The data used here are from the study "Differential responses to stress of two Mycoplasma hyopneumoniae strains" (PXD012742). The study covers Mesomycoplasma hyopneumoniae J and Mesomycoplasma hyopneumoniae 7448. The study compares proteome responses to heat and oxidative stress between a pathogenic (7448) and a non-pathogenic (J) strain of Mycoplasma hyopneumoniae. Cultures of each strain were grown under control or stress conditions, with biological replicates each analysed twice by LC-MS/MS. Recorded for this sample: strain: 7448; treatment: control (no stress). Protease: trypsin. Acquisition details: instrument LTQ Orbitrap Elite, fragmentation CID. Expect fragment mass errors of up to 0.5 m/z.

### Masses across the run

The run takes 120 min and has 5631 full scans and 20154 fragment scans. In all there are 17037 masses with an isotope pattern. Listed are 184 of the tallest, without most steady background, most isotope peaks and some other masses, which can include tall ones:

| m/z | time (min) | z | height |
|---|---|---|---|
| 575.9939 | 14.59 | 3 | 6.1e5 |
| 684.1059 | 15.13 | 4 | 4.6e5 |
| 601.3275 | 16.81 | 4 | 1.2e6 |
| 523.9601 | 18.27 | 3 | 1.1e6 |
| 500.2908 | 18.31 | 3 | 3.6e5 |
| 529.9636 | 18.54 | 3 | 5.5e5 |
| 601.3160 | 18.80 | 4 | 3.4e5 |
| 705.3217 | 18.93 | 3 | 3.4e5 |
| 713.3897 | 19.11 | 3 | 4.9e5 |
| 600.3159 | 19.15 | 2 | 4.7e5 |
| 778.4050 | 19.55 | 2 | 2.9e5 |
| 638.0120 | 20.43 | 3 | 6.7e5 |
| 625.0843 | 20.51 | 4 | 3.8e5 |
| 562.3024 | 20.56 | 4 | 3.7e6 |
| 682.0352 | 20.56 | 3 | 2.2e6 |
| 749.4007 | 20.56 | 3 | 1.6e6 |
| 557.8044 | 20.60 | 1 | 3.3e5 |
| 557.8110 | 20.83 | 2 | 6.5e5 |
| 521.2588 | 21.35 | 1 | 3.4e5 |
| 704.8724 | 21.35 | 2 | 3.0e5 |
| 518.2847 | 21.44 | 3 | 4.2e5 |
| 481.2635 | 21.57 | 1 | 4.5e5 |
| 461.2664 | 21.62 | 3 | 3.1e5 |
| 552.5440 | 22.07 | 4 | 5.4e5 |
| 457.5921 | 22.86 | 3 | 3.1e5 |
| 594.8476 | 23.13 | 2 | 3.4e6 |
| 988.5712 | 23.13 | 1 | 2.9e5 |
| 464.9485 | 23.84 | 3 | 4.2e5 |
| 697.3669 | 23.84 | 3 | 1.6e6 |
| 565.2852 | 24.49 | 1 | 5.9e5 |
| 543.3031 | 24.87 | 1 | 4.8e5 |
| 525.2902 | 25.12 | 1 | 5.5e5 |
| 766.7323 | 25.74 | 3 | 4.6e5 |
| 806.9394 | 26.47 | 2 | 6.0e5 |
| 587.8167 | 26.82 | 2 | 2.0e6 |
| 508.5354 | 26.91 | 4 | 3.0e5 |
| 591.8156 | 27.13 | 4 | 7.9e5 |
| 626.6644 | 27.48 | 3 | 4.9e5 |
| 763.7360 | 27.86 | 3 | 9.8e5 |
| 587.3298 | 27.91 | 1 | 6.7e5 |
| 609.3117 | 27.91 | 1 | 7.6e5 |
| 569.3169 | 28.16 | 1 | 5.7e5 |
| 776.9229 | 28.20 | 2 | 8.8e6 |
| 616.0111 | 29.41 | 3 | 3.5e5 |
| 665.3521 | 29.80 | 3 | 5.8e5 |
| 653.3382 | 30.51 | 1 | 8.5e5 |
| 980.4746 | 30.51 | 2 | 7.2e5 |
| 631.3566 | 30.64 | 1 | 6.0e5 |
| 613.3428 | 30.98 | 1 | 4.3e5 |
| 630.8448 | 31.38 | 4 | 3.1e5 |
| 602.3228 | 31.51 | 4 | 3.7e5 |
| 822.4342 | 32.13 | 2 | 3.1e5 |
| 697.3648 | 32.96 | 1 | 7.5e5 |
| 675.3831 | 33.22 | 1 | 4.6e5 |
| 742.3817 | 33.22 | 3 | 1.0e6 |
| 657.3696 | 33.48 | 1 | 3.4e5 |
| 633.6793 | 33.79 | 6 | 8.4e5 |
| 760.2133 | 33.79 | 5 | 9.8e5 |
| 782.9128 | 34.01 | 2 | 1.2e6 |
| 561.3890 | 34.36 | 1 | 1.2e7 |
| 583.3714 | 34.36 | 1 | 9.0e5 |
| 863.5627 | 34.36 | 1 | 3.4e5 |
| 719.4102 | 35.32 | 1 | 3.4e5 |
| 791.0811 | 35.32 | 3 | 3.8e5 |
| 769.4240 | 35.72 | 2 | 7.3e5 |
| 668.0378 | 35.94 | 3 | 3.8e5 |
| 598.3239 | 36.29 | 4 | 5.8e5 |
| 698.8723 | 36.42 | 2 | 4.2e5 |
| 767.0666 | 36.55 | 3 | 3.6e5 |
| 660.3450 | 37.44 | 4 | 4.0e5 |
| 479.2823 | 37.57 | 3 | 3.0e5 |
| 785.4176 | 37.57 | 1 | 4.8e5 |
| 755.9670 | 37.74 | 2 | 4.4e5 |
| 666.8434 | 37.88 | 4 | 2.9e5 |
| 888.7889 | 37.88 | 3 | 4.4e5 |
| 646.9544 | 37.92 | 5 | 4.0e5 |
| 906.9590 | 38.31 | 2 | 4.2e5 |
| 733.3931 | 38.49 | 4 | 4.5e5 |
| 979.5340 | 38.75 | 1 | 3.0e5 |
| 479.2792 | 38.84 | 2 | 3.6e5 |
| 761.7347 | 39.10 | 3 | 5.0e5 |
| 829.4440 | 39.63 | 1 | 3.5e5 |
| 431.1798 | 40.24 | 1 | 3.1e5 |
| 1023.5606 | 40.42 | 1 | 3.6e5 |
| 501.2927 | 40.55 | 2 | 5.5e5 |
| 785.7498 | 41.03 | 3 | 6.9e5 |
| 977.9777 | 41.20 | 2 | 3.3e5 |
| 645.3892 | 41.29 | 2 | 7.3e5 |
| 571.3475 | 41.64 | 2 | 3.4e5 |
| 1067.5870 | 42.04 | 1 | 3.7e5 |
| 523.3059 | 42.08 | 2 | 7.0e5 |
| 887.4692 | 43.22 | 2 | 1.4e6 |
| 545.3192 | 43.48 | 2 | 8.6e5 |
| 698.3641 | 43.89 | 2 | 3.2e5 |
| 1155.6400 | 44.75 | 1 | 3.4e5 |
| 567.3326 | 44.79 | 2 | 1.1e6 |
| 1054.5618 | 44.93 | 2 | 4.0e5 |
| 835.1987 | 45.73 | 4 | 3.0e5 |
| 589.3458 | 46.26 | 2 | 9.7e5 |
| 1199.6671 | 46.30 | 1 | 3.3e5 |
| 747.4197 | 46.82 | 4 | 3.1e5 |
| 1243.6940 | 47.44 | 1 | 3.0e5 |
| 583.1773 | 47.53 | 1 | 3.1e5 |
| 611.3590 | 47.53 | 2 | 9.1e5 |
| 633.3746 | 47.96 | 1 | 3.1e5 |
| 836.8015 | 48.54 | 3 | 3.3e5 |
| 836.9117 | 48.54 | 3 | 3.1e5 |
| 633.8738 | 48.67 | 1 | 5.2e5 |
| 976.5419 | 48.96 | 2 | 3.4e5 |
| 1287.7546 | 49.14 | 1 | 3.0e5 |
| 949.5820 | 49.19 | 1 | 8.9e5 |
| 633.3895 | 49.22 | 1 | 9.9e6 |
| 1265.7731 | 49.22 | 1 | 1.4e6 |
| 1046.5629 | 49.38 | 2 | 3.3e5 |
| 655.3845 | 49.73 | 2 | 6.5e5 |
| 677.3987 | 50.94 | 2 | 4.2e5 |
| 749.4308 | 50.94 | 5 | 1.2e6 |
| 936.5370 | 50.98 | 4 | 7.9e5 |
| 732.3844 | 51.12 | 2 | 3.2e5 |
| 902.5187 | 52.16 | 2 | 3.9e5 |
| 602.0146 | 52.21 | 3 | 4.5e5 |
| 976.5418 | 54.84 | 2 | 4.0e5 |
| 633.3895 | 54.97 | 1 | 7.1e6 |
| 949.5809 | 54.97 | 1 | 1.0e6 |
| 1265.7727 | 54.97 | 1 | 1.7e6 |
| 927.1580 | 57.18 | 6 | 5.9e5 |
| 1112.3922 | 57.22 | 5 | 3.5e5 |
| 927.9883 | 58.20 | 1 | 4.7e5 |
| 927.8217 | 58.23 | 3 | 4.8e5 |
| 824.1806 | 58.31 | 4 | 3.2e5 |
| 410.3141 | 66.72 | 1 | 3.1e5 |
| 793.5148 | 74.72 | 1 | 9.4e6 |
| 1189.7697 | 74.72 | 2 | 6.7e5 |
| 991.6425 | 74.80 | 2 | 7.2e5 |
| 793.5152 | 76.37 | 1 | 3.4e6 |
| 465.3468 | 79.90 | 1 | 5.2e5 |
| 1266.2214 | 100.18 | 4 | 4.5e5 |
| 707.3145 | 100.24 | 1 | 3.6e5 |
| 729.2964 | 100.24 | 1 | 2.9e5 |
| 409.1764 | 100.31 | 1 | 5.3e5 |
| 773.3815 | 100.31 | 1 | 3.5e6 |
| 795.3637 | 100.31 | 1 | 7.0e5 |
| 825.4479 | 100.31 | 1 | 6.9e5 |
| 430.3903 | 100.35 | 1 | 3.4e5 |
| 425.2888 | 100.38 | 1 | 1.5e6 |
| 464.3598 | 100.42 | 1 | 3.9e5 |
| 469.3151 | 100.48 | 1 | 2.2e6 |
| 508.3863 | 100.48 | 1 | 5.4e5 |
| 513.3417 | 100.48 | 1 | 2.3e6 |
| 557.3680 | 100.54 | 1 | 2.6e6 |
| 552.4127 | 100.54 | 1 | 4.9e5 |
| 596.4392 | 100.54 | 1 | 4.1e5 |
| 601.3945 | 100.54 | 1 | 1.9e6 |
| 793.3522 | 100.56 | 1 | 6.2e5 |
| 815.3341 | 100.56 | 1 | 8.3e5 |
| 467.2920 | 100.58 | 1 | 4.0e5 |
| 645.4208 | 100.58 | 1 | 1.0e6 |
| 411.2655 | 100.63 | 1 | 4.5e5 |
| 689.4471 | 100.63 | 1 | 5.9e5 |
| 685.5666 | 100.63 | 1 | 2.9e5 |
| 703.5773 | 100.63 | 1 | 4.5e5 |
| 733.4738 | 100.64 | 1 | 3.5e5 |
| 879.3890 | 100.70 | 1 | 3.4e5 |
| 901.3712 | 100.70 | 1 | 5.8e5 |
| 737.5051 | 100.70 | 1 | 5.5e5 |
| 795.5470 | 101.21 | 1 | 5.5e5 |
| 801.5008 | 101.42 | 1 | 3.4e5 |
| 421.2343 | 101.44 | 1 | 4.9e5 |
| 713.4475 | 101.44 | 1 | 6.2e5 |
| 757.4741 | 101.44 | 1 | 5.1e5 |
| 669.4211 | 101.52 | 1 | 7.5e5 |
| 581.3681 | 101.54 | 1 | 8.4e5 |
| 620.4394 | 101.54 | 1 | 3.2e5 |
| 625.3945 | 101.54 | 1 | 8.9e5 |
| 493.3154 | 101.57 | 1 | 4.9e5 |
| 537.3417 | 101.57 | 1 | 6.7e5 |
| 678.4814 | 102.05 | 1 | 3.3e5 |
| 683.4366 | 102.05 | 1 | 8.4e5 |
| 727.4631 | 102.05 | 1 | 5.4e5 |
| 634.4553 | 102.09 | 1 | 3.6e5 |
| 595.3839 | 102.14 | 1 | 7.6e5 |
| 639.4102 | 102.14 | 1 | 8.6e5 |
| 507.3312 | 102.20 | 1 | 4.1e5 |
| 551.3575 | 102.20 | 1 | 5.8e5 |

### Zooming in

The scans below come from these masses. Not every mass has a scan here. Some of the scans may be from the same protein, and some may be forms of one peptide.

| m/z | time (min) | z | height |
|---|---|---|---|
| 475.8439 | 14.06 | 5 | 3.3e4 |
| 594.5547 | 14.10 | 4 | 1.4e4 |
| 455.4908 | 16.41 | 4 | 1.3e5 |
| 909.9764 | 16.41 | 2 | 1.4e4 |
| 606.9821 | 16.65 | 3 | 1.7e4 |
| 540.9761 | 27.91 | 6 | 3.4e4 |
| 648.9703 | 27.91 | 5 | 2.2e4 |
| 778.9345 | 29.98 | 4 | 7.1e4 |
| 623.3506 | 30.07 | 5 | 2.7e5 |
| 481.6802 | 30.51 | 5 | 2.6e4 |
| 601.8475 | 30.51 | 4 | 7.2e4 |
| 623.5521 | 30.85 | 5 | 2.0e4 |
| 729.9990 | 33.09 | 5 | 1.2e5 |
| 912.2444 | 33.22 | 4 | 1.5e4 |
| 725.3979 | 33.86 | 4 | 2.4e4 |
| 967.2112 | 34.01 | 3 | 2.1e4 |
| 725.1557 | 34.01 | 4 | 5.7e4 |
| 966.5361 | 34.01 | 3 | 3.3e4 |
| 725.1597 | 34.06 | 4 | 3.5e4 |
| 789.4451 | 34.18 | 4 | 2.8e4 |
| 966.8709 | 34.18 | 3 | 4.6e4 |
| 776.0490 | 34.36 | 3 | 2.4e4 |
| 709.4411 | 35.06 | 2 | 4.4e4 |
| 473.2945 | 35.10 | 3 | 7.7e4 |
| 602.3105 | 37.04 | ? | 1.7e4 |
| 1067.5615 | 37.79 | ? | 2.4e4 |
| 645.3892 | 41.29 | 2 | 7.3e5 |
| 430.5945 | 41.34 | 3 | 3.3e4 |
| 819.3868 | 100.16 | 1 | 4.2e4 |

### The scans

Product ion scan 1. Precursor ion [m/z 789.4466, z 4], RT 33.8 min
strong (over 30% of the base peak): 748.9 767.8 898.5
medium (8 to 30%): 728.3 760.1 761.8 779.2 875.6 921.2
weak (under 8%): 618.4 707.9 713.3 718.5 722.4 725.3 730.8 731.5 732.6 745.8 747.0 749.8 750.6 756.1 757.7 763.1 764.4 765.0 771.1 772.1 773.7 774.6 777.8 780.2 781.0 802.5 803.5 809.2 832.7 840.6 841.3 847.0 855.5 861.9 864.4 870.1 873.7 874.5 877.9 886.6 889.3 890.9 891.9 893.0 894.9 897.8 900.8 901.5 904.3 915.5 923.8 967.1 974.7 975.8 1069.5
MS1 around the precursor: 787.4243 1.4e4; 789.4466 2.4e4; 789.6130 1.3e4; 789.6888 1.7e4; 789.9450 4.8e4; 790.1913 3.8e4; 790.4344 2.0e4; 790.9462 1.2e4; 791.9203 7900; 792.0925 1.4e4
Peptide call: SK[Acetyl]EHINIGTIGHVDHGKTTLTAAISTVLAK
Probability: 50%
Also possible: SKEHINIGTIGHVDHGK[Acetyl]TTLTAAISTVLAK (prob. 15%); [Acetyl]-SKEHINIGTIGHVDHGKTTLTAAISTVLAK (prob. 15%)
Source protein: Elongation factor Tu (tuf, Q4A7K0), if the peptide is right
Fragment assignments, taking the likeliest candidate: y6 618.4; y7 +I 731.5; y8 +A 802.5; b8 921.2; b21^3 761.8; b25^3 875.6; b22-H2O^3 779.2; y7+i 732.6

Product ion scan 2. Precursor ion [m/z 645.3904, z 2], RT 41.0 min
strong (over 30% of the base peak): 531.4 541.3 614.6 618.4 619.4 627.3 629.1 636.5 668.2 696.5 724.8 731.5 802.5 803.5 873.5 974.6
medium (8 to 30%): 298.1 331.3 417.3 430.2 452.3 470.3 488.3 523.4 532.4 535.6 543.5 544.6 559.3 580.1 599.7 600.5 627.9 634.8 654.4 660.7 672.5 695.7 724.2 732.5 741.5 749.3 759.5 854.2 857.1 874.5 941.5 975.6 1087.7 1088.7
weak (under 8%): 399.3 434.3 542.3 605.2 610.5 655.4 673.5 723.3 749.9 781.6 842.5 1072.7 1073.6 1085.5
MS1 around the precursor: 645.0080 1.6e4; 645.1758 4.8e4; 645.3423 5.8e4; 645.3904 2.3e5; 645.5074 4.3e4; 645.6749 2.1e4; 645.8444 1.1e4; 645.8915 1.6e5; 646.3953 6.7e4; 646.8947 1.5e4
Peptide call: TTLTAAISTVLAK
Probability: 99%
Source protein: Elongation factor Tu (tuf, Q4A7K0)
Fragment assignments: y3 +LAK 331.3; y4 +V 430.2; y5 +T 531.4; y6 +S 618.4; y7 +I 731.5; y8 +A 802.5; y9 +A 873.5; y10 +T 974.6; y11 +L 1087.7; y11^2 544.6; b4 417.3; b5 +A 488.3; b6 +A 559.3; b7 +I 672.5; b8 +S 759.5; b11 +TVL 1072.7; b3-H2O 298.1; b4-H2O 399.3; b5-H2O 470.3; b6-H2O 541.3; b7-H2O 654.4; b8-H2O 741.5; b9-H2O 842.5; b10-H2O 941.5; p-H2O^2 636.5; y5+i 532.4; y6+i 619.4; b7+i 673.5; y7+i 732.5; y8+i 803.5; y9+i 874.5; y10+i 975.6; y11+i 1088.7

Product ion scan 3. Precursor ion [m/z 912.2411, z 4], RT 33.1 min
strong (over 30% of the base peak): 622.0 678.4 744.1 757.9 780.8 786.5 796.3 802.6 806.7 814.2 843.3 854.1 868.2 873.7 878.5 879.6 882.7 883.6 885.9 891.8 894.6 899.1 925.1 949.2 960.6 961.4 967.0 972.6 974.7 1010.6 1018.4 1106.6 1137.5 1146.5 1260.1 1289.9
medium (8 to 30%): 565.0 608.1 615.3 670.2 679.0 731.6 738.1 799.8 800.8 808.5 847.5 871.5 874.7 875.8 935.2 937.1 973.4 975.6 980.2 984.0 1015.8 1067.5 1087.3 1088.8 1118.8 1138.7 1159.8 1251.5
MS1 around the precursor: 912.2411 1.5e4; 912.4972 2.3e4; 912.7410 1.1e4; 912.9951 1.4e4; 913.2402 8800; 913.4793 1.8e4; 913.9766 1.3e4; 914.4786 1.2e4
Compared with scan 2, the neutral mass is about 2356.17 Da heavier. Recurring here: scan 2's y7, y8, y9 and y10.
Peptide call: DFDRSKEHINIGTIGHVDHGKTTLTAAISTVLAK
Probability: 99%
Source protein: Elongation factor Tu (tuf, Q4A7K0)
Fragment assignments: y7 731.6; y8 +A 802.6; y9 +A 873.7; y10 +T 974.7; y13 +TTL 1289.9; y20^2 1010.6; y23^2 +GTI 1146.5; y25^2 +NI 1260.1; b7 878.5; b9^2 +HI 565.0; b10^2 +N 622.0; b11^2 +I 678.4; b14^2 +GTI 814.2; b17^2 +GHV 960.6; b18^2 +D 1018.4; y10+i 975.6

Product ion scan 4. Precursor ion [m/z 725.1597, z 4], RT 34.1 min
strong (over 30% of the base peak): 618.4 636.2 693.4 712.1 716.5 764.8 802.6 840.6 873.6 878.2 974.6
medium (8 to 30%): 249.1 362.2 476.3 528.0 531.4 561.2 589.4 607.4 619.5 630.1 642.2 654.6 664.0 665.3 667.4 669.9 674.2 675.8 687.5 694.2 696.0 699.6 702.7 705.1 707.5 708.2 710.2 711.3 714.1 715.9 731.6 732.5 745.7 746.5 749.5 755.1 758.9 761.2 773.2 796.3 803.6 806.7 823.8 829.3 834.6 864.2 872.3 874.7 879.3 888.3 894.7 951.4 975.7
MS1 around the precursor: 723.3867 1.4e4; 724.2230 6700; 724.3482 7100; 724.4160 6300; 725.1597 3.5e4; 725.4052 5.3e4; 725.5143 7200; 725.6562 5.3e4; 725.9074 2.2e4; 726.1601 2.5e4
Relative to scan 3, the neutral mass is about 748.33 Da lighter. The peaks in common include scan 3's y7, y8, y9 and y10.
Peptide call: EHINIGTIGHVDHGKTTLTAAISTVLAK
Probability: 99%
Source protein: Elongation factor Tu (tuf, Q4A7K0)
Fragment assignments: y5 531.4; y6 +S 618.4; y7 +I 731.6; y8 +A 802.6; y9 +A 873.6; y10 +T 974.6; y16^2 806.7; y17^2 +D 864.2; y21^3 712.1; y23^3 +GT 764.8; y25^3 +NI 840.6; y26^3 +I 878.2; b5 607.4; b3-H2O 362.2; b4-H2O 476.3; b5-H2O 589.4; y6+i 619.5; y7+i 732.5; y8+i 803.6; y9+i 874.7; y10+i 975.7

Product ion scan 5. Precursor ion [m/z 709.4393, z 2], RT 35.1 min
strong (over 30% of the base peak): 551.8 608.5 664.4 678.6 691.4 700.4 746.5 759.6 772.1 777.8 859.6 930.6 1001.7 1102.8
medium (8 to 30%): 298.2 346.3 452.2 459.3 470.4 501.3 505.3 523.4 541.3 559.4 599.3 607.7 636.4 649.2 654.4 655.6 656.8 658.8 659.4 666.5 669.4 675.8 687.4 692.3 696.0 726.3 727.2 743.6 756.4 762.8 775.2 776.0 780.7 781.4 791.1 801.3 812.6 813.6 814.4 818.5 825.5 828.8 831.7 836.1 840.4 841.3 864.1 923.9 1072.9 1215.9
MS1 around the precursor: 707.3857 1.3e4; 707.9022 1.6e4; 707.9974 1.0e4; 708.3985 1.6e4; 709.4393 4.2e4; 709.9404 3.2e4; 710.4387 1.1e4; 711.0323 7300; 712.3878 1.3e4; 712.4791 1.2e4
Relative to scan 2, the neutral mass is about 128.10 Da heavier. The peaks in common include scan 2's b6. Moved by the same mass: scan 2's y3 to 459.3 (y4 here), y5 to 659.4 (y6 here), y6 to 746.5 (y7 here), y7 to 859.6 (y8 here), y8 to 930.6 (y9 here).
Peptide call: TTLTAAISTVLAKK
Probability: 99%
Source protein: Elongation factor Tu (tuf, Q4A7K0)
Fragment assignments: y3 +AKK 346.3; y4 +L 459.3; y6 +TV 659.4; y7 +S 746.5; y8 +I 859.6; y9 +A 930.6; y10 +A 1001.7; y10^2 501.3; y11 +T 1102.8; y11^2 551.8; y12 +L 1215.9; y12^2 608.5; b6 559.4; b3-H2O 298.2; b5-H2O 470.4; b6-H2O 541.3; b7-H2O 654.4; p-H2O^2 700.4

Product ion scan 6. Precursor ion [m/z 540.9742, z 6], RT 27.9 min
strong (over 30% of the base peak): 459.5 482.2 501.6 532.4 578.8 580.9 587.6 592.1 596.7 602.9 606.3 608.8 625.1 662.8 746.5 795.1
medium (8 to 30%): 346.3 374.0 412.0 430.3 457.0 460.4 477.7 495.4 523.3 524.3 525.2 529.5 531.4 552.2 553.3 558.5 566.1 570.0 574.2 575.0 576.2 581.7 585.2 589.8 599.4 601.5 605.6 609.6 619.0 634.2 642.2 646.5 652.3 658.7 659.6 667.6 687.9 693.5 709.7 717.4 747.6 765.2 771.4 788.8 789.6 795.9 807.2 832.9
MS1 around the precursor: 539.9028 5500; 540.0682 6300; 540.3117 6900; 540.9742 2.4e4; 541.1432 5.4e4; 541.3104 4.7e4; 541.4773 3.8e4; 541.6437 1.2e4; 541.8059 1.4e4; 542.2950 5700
Against scan 5, this peptide measures about 1822.94 Da heavier. Recurring here: scan 5's y3, y4, y6 and y7.
Peptide call: SKEHINIGTIGHVDHGKTTLTAAISTVLAKK
Probability: 99%
Source protein: Elongation factor Tu (tuf, Q4A7K0)
Fragment assignments: y3 +AKK 346.3; y4 +L 459.5; y5 +V 558.5; y6 +T 659.6; y7 +S 746.5; y17^3 580.9; b4 482.2; b7^2 +INI 412.0; b23^3 795.1; y12^2 or b17^3 608.8; y4+i 460.4; y7+i 747.6

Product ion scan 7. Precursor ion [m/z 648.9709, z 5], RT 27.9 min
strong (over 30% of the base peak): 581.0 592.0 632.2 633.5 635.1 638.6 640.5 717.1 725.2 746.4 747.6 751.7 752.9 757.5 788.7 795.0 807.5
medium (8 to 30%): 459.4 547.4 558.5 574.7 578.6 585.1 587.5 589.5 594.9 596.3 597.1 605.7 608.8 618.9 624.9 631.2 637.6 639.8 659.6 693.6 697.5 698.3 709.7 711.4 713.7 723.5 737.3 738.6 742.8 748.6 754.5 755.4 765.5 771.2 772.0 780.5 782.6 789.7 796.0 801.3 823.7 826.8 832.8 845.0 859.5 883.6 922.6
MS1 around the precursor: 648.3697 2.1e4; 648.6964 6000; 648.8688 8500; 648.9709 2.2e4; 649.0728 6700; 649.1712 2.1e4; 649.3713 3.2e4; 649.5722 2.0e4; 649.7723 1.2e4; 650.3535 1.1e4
The same neutral mass as scan 6, at another charge and at about the same time. Recurring here: that scan's b23^3, y4, y5, y6, y7 and y17^3.
Peptide call: SKEHINIGTIGHVDHGKTTLTAAISTVLAKK
Probability: 99%
Source protein: Elongation factor Tu (tuf, Q4A7K0)
Fragment assignments: y4 459.4; y5 +V 558.5; y6 +T 659.6; y7 +S 746.4; y8 +I 859.5; y17^3 581.0; y21^3 717.1; y24^3 +GTI 807.5; b14^2 751.7; b23^3 795.0

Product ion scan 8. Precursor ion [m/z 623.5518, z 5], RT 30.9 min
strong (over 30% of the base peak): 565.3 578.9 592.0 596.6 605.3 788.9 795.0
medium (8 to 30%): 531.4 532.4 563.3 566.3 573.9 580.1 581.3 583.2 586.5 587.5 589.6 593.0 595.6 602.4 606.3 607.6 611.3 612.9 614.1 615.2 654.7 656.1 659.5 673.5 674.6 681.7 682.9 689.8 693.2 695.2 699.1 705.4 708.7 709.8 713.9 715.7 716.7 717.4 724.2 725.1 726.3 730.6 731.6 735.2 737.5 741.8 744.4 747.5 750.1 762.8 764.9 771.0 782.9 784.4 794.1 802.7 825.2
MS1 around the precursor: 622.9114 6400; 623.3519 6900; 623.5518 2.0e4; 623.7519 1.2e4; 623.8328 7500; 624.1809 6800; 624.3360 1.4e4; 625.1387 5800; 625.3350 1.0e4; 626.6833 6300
Peptide call: unassigned

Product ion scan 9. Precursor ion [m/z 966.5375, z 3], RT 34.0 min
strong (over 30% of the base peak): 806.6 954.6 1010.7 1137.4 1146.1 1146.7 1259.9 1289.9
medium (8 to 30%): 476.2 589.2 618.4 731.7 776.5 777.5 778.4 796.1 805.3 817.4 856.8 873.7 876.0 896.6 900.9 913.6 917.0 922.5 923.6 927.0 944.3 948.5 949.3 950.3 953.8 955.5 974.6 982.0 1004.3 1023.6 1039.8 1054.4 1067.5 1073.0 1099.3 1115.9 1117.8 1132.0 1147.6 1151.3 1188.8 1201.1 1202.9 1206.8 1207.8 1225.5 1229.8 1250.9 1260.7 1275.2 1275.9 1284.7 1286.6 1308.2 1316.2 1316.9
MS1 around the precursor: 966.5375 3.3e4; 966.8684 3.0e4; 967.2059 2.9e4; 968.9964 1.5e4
Same neutral mass as scan 4, at another charge and at about the same time. Recurring here: that scan's y6, y7, y9, y10 and y16^2.
Peptide call: EHINIGTIGHVDHGKTTLTAAISTVLAK
Probability: 99%
Source protein: Elongation factor Tu (tuf, Q4A7K0)
Fragment assignments: y6 618.4; y7 +I 731.7; y9 +AA 873.7; y10 +T 974.6; y12 +TL 1188.8; y13 +T 1289.9; y16^2 +HGK 806.6; y18^2 +VD 913.6; y19^2 +H 982.0; y20^2 +G 1010.7; y21^2 +I 1067.5; y22^2 +T 1117.8; y23^2 +G 1146.1; y24^2 +I 1202.9; y25^2 +N 1259.9; b12 1286.6; b15^2 +HGK 805.3; y23-H2O^2 1137.4

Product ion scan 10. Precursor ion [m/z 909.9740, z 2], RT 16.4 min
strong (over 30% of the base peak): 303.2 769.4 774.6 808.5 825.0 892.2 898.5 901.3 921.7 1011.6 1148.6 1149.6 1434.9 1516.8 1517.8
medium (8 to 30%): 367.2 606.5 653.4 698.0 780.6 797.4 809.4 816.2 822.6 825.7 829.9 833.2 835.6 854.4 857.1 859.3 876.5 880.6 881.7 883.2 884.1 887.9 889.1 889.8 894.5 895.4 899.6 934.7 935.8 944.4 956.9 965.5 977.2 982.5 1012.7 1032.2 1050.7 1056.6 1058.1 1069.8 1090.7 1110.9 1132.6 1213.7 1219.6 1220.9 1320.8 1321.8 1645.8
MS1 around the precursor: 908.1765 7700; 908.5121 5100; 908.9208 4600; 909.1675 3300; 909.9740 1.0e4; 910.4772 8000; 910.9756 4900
Peptide call: GITINTAHIEYSTDKR
Probability: 99%
Source protein: Elongation factor Tu (tuf, Q4A7K0)
Fragment assignments: y2 +KR 303.2; y5 +STD 606.5; y6 +Y 769.4; y7 +E 898.5; y8 +I 1011.6; y9 +H 1148.6; y10 +A 1219.6; y11 +T 1320.8; y12 +N 1434.9; y13^2 +I 774.6; y14^2 +T 825.0; b8 808.5; b9 +I 921.7; b10 +E 1050.7; b11 +Y 1213.7; b14 +STD 1516.8; y7-H2O 880.6; b4-H2O 367.2; b7-H2O 653.4; p-H2O^2 901.3; b8+i 809.4; y7+i 899.6; y8+i 1012.7; y9+i 1149.6; y11+i 1321.8; b14+i 1517.8

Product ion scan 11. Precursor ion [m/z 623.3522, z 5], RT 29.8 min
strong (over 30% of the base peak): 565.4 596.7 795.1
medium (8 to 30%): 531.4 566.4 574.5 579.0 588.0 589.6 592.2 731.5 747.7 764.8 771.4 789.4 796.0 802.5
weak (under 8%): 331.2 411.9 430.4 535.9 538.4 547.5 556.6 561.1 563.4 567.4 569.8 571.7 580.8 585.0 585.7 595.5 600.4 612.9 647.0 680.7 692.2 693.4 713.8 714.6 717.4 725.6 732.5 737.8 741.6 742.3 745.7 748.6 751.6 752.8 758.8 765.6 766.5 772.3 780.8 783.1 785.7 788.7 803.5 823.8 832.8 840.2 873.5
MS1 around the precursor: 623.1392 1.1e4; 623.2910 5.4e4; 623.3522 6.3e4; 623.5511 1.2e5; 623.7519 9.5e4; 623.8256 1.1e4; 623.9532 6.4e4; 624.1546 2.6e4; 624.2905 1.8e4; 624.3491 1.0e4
Compared with scan 6, the neutral mass is about 128.08 Da lighter. Recurring here: that scan's b23^3. Shifted by that mass: that scan's y4 to 331.2 (y3 here), y5 to 430.4 (y4 here), y6 to 531.4 (y5 here).
Peptide call: SKEHINIGTIGHVDHGKTTLTAAISTVLAK
Probability: 99%
Source protein: Elongation factor Tu (tuf, Q4A7K0)
Fragment assignments: y3 +LAK 331.2; y4 +V 430.4; y5 +T 531.4; y7 +IS 731.5; y8 +A 802.5; y9 +A 873.5; y23^3 764.8; b21^3 747.7; b22^3 +A 771.4; b23^3 +A 795.1; y7+i 732.5; y8+i 803.5

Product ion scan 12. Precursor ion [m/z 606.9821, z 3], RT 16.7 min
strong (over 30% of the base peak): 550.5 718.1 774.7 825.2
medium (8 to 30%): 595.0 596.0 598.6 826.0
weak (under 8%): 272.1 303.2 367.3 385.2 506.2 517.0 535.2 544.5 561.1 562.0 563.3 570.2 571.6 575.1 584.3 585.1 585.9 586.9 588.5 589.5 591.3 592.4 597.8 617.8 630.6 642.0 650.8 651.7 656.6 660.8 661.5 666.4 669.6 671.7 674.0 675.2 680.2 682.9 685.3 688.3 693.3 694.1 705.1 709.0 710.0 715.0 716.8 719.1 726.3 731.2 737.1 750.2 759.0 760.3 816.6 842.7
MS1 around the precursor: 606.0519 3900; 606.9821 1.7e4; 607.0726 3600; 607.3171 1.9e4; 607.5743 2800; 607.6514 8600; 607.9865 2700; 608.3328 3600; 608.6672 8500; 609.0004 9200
The same neutral mass as scan 10, in a different charge state and at about the same time. Recurring here: that scan's y2, y13^2 and y14^2.
Peptide call: GITINTAHIEYSTDKR
Probability: 99%
Source protein: Elongation factor Tu (tuf, Q4A7K0)
Fragment assignments: y2 +KR 303.2; y12^2 718.1; y13^2 +I 774.7; y14^2 +T 825.2; y14^3 550.5; b3 +GIT 272.1; b11-H2O^2 598.6

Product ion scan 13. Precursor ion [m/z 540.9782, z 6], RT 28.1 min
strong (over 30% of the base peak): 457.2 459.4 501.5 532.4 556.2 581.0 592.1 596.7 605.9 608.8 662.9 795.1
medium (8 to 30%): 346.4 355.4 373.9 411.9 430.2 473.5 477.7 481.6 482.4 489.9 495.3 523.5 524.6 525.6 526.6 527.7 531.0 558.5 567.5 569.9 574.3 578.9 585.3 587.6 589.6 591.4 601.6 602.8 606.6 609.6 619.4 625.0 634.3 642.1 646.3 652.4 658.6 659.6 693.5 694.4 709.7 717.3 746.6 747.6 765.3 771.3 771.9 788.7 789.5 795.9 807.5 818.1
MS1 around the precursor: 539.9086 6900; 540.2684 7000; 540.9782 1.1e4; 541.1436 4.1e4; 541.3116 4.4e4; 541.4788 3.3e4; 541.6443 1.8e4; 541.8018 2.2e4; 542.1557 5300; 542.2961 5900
Same neutral mass as scan 7, in a different charge state and at about the same time. Shared peaks include scan 7's b23^3, y4, y5, y6, y7 and y17^3.
Peptide call: SKEHINIGTIGHVDHGKTTLTAAISTVLAKK
Probability: 99%
Source protein: Elongation factor Tu (tuf, Q4A7K0)
Fragment assignments: y3 +AKK 346.4; y4 +L 459.4; y5 +V 558.5; y6 +T 659.6; y7 +S 746.6; y10^2 +AAI 501.5; y17^3 581.0; b4 482.4; b7^2 +INI 411.9; b23^3 795.1; b17^3 or y12^2 608.8; y7+i 747.6

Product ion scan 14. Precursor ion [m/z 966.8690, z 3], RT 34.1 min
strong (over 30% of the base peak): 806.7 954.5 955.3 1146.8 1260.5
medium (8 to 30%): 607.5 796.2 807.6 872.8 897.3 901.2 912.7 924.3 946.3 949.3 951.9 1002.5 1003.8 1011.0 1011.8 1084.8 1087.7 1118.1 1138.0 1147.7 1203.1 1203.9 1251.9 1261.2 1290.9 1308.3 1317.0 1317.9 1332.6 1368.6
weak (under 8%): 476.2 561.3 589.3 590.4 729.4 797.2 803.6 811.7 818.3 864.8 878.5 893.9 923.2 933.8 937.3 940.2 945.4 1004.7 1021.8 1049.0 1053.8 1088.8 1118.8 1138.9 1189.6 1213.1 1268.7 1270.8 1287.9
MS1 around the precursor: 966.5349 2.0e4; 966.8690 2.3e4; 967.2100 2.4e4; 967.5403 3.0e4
Peptide call: not identified

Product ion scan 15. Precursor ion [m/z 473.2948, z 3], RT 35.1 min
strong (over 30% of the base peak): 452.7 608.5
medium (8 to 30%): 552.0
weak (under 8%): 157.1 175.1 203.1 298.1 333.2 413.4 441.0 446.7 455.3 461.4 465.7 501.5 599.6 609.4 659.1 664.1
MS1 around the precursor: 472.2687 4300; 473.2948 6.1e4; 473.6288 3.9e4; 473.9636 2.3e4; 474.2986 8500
The same neutral mass as scan 5, in a different charge state and at about the same time. Shared peaks include scan 5's y10^2, y11^2 and y12^2.
Peptide call: TTLTAAISTVLAKK
Probability: 90%
Source protein: Elongation factor Tu (tuf, Q4A7K0)
Fragment assignments: y10^2 501.5; y11^2 +T 552.0; y12^2 +L 608.5; y13^2 +T 659.1; b2 +TT 203.1; y12-H2O^2 599.6; b3-H2O 298.1; a2 175.1

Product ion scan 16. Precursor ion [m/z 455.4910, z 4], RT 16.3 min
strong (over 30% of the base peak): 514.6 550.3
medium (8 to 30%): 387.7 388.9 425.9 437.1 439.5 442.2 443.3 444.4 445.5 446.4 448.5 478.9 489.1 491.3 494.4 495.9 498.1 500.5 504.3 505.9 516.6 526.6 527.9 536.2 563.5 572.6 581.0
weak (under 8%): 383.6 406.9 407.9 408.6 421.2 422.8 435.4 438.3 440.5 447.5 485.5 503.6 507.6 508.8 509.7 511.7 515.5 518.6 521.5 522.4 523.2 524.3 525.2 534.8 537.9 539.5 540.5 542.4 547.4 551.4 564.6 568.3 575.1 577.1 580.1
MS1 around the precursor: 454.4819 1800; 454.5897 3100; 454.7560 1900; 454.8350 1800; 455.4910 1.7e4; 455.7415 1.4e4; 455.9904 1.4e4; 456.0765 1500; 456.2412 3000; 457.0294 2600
Peptide call: GITINTAHIEYSTDKR
Probability: 90%
Source protein: Elongation factor Tu (tuf, Q4A7K0)
Fragment assignments: y14^3 550.3

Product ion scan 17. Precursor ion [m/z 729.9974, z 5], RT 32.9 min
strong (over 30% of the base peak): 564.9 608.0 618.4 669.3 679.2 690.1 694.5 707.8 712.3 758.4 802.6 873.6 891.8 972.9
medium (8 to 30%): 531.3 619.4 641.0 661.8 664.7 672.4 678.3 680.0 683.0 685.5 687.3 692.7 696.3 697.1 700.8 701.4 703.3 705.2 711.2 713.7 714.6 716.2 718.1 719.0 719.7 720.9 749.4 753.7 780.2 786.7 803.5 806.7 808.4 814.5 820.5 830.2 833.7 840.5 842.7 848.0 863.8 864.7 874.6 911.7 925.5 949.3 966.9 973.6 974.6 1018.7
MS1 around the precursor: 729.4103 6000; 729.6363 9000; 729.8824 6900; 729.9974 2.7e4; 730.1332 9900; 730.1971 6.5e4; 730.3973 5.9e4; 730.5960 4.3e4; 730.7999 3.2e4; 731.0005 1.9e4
The same neutral mass as scan 3, in a different charge state and at about the same time. Recurring here: scan 3's b9^2, y8, y9 and y10.
Peptide call: DFDRSKEHINIGTIGHVDHGKTTLTAAISTVLAK
Probability: 90%
Source protein: Elongation factor Tu (tuf, Q4A7K0)
Fragment assignments: y5 531.3; y6 +S 618.4; y8 +AI 802.6; y9 +A 873.6; y10 +T 974.6; b6 749.4; b9^2 +EHI 564.9; b15^2 842.7; b24^3 891.8; b27^3 +TAA 972.9; y6+i 619.4; y8+i 803.5; y9+i 874.6

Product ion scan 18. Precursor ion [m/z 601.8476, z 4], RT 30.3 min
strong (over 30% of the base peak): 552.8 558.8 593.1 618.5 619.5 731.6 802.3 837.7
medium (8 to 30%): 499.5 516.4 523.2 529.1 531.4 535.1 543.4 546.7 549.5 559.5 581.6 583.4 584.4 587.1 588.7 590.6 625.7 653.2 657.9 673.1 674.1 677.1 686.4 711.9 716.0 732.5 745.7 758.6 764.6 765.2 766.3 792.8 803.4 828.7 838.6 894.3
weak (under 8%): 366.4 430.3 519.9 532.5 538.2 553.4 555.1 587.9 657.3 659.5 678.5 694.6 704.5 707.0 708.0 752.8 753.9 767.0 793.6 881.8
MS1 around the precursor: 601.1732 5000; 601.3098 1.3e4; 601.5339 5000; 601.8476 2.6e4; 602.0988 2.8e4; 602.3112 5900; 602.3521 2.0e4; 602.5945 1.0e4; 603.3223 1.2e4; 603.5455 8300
Compared with scan 4, the neutral mass is about 493.25 Da lighter. Recurring here: scan 4's y5, y6 and y7.
Peptide call: IGTIGHVDHGKTTLTAAISTVLAK
Probability: 99%
Source protein: Elongation factor Tu (tuf, Q4A7K0)
Fragment assignments: y4 430.3; y5 +T 531.4; y6 +S 618.5; y7 +I 731.6; y7^2 366.4; b7 678.5; b13^2 659.5; b14^2 +L 716.0; b17^2 +TAA 837.7; b18^2 +I 894.3; b17^3 or b11^2 558.8; b16^2 or y8 802.3; y5+i 532.5; y6+i 619.5; y7+i 732.5

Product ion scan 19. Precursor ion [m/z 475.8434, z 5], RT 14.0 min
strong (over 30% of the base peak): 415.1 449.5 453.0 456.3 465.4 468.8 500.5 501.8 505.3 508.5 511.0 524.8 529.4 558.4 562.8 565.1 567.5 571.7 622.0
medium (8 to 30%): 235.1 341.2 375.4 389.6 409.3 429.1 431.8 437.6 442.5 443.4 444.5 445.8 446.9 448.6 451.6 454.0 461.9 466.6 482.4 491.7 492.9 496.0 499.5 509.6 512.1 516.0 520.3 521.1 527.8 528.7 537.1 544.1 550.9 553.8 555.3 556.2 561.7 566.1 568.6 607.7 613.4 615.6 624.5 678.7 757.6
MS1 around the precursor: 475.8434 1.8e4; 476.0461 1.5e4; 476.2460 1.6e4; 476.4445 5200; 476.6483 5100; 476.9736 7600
Compared with scan 3, the neutral mass is about 1270.75 Da lighter. The peaks in common include that scan's b9^2, b10^2 and b11^2. Moved by the same mass, divided by the ion's charge: scan 3's y23^2 to 511.0 (y10^2 here), y25^2 to 624.5 (y12^2 here).
Peptide call: DFDRSKEHINIGTIGHVDHGK
Probability: 99%
Source protein: Elongation factor Tu (tuf, Q4A7K0)
Fragment assignments: y3 +HGK 341.2; y4 +D 456.3; y5 +V 555.3; y10^2 511.0; y11^2 +I 567.5; y12^2 +N 624.5; b8^2 508.5; b9^2 +I 565.1; b10^2 +N 622.0; b10^3 415.1; b11^2 +I 678.7; b13^2 +GT 757.6; a2 235.1; b6^2 or y7^2 375.4

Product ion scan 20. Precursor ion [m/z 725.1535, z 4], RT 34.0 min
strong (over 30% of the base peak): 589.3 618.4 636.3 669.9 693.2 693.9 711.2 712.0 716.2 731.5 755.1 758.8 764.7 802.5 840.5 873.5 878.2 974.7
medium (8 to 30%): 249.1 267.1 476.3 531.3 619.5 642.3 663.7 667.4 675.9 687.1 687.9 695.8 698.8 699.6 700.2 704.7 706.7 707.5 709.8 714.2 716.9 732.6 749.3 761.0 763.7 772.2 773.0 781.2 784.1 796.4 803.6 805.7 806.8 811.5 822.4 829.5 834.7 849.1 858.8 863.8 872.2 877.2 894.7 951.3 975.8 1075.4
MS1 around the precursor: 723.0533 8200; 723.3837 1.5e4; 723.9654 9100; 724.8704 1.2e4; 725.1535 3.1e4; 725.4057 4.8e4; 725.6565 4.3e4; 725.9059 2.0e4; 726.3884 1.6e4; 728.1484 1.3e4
Same neutral mass as scan 9, at another charge and at about the same time. Shared peaks include that scan's y6, y7, y9, y10 and y16^2.
Peptide call: EHINIGTIGHVDHGKTTLTAAISTVLAK
Probability: 99%
Source protein: Elongation factor Tu (tuf, Q4A7K0)
Fragment assignments: y5 531.3; y6 +S 618.4; y7 +I 731.5; y8 +A 802.5; y9 +A 873.5; y10 +T 974.7; y14^2 709.8; y16^2 +HG 806.8; y21^3 712.0; y23^3 +GT 764.7; y25^3 +NI 840.5; y26^3 +I 878.2; b2 +EH 267.1; b2-H2O 249.1; b5-H2O 589.3; y6+i 619.5; y7+i 732.6; y8+i 803.6; y10+i 975.8

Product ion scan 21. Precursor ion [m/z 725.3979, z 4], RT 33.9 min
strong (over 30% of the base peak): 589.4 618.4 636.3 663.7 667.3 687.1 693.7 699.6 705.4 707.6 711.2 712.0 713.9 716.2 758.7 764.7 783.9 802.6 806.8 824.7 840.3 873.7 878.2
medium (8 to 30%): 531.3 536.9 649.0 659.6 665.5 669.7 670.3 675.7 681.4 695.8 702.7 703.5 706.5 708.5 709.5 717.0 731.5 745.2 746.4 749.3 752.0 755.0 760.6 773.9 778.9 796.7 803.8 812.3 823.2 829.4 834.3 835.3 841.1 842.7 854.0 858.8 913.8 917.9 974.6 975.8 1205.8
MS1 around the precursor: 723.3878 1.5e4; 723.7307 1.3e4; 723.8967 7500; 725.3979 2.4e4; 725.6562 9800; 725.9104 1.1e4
Peptide call: EHIN[Deamidated]IGTIGHVDHGKTTLTAAISTVLAK
Probability: 40%
Also possible: EHINIGTIGHVDHGKTTLTAAISTVLAK isolated at M+1 (prob. 35%)
Source protein: Elongation factor Tu (tuf, Q4A7K0), if the peptide is right
Fragment assignments, taking the likeliest candidate: y5 531.3; y6 +S 618.4; y7 +I 731.5; y8 +A 802.6; y9 +A 873.7; y10 +T 974.6; y16^2 806.8; y18^2 +VD 913.8; y21^3 +IGH 712.0; y23^3 +GT 764.7; y26^3 +IN[Deamidated]I 878.2; b6 665.5; b7-NH3 749.3; y10+i 975.8

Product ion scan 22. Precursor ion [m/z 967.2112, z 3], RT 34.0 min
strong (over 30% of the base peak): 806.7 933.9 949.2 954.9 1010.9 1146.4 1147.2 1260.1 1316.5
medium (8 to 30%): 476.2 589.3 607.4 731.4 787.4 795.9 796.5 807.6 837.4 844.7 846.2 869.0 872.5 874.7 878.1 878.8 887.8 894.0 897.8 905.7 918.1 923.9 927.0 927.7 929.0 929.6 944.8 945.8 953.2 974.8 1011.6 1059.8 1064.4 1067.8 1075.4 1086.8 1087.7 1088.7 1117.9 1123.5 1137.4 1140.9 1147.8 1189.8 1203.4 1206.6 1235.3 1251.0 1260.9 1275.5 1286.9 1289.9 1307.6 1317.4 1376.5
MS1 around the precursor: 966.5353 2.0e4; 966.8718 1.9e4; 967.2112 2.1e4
Peptide call: EHINIGTIGHVDHGKTTLTAAISTVLAK isolated at M+2
Probability: 90%
Source protein: Elongation factor Tu (tuf, Q4A7K0)
Fragment assignments: y7 731.4; y11 1087.7; y13 +TT 1289.9; y16^2 +HGK 806.7; y20^2 1010.9; y22^2 +TI 1117.9; y23^2 +G 1146.4; y25^2 +NI 1260.1; y26^2 +I 1316.5; b5 607.4; b22^2 1140.9; b4-H2O 476.2; b5-H2O 589.3; y11+i 1088.7

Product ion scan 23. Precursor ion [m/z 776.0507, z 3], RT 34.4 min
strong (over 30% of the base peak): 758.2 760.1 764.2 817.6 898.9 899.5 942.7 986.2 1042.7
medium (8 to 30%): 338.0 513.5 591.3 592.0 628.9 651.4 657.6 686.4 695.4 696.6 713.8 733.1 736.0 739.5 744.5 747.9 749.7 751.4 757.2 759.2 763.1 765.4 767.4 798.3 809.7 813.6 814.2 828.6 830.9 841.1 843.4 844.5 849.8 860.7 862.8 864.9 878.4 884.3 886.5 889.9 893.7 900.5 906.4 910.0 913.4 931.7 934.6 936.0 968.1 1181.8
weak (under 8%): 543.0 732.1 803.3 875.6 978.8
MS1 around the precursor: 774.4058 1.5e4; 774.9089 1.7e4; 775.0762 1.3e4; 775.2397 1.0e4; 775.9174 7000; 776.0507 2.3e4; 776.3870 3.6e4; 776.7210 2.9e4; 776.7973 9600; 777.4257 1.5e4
Peptide call: ELLSSYDFDGDNTPIIRGSAR
Probability: 90%
Source protein: Elongation factor Tu (tuf, Q4A7K0)
Fragment assignments: y10^2 543.0; y13^2 +DGD 686.4; y14^2 +F 760.1; y15^2 +D 817.6; y16^2 +Y 898.9; y17^2 +S 942.7; y18^2 +S 986.2; y19^2 +L 1042.7; y12^2 or y17^3 628.9

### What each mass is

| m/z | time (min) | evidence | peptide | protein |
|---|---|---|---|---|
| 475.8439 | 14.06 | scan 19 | DFDRSKEHINIGTIGHVDHGK | tuf |
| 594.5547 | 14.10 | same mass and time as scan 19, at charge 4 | DFDRSKEHINIGTIGHVDHGK | tuf |
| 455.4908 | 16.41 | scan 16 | GITINTAHIEYSTDKR | tuf |
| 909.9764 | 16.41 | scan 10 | GITINTAHIEYSTDKR | tuf |
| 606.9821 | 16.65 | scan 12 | GITINTAHIEYSTDKR | tuf |
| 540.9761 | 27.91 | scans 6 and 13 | SKEHINIGTIGHVDHGKTTLTAAISTVLAKK | tuf |
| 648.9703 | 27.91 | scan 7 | SKEHINIGTIGHVDHGKTTLTAAISTVLAKK | tuf |
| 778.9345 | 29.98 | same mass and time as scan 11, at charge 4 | SKEHINIGTIGHVDHGKTTLTAAISTVLAK | tuf |
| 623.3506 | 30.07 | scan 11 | SKEHINIGTIGHVDHGKTTLTAAISTVLAK | tuf |
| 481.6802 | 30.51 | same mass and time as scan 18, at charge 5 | IGTIGHVDHGKTTLTAAISTVLAK | tuf |
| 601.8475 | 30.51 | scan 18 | IGTIGHVDHGKTTLTAAISTVLAK | tuf |
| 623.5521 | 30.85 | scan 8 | unknown | - |
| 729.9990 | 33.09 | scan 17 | DFDRSKEHINIGTIGHVDHGKTTLTAAISTVLAK | tuf |
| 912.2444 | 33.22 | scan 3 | DFDRSKEHINIGTIGHVDHGKTTLTAAISTVLAK | tuf |
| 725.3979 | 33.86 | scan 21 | EHIN[Deamidated]IGTIGHVDHGKTTLTAAISTVLAK (only a guess) | tuf, if the peptide is right |
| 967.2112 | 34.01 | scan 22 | EHINIGTIGHVDHGKTTLTAAISTVLAK isolated at M+2 | tuf |
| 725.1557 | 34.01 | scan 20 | EHINIGTIGHVDHGKTTLTAAISTVLAK | tuf |
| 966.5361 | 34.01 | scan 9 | EHINIGTIGHVDHGKTTLTAAISTVLAK | tuf |
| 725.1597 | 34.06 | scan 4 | EHINIGTIGHVDHGKTTLTAAISTVLAK | tuf |
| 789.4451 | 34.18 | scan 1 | SK[Acetyl]EHINIGTIGHVDHGKTTLTAAISTVLAK (only a guess) | tuf, if the peptide is right |
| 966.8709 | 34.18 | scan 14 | unknown | - |
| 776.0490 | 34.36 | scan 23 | ELLSSYDFDGDNTPIIRGSAR | tuf |
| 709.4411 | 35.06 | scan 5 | TTLTAAISTVLAKK | tuf |
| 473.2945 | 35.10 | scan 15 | TTLTAAISTVLAKK | tuf |
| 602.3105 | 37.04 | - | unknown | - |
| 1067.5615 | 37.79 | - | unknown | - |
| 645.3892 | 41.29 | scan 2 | TTLTAAISTVLAK | tuf |
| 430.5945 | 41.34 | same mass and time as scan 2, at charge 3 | TTLTAAISTVLAK | tuf |
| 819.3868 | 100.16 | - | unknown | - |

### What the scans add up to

- Scans 2, 3, 4, 5, 6, 7, 9, 10, 11, 12, 13, 15, 16, 17, 18, 19, 20, 22 and 23: 10 peptides of Elongation factor Tu (tuf, Q4A7K0). These scans cover residues 11-45, 66-81 and 163-183 of its 402 residues. Scans 1 and 21 may belong here too.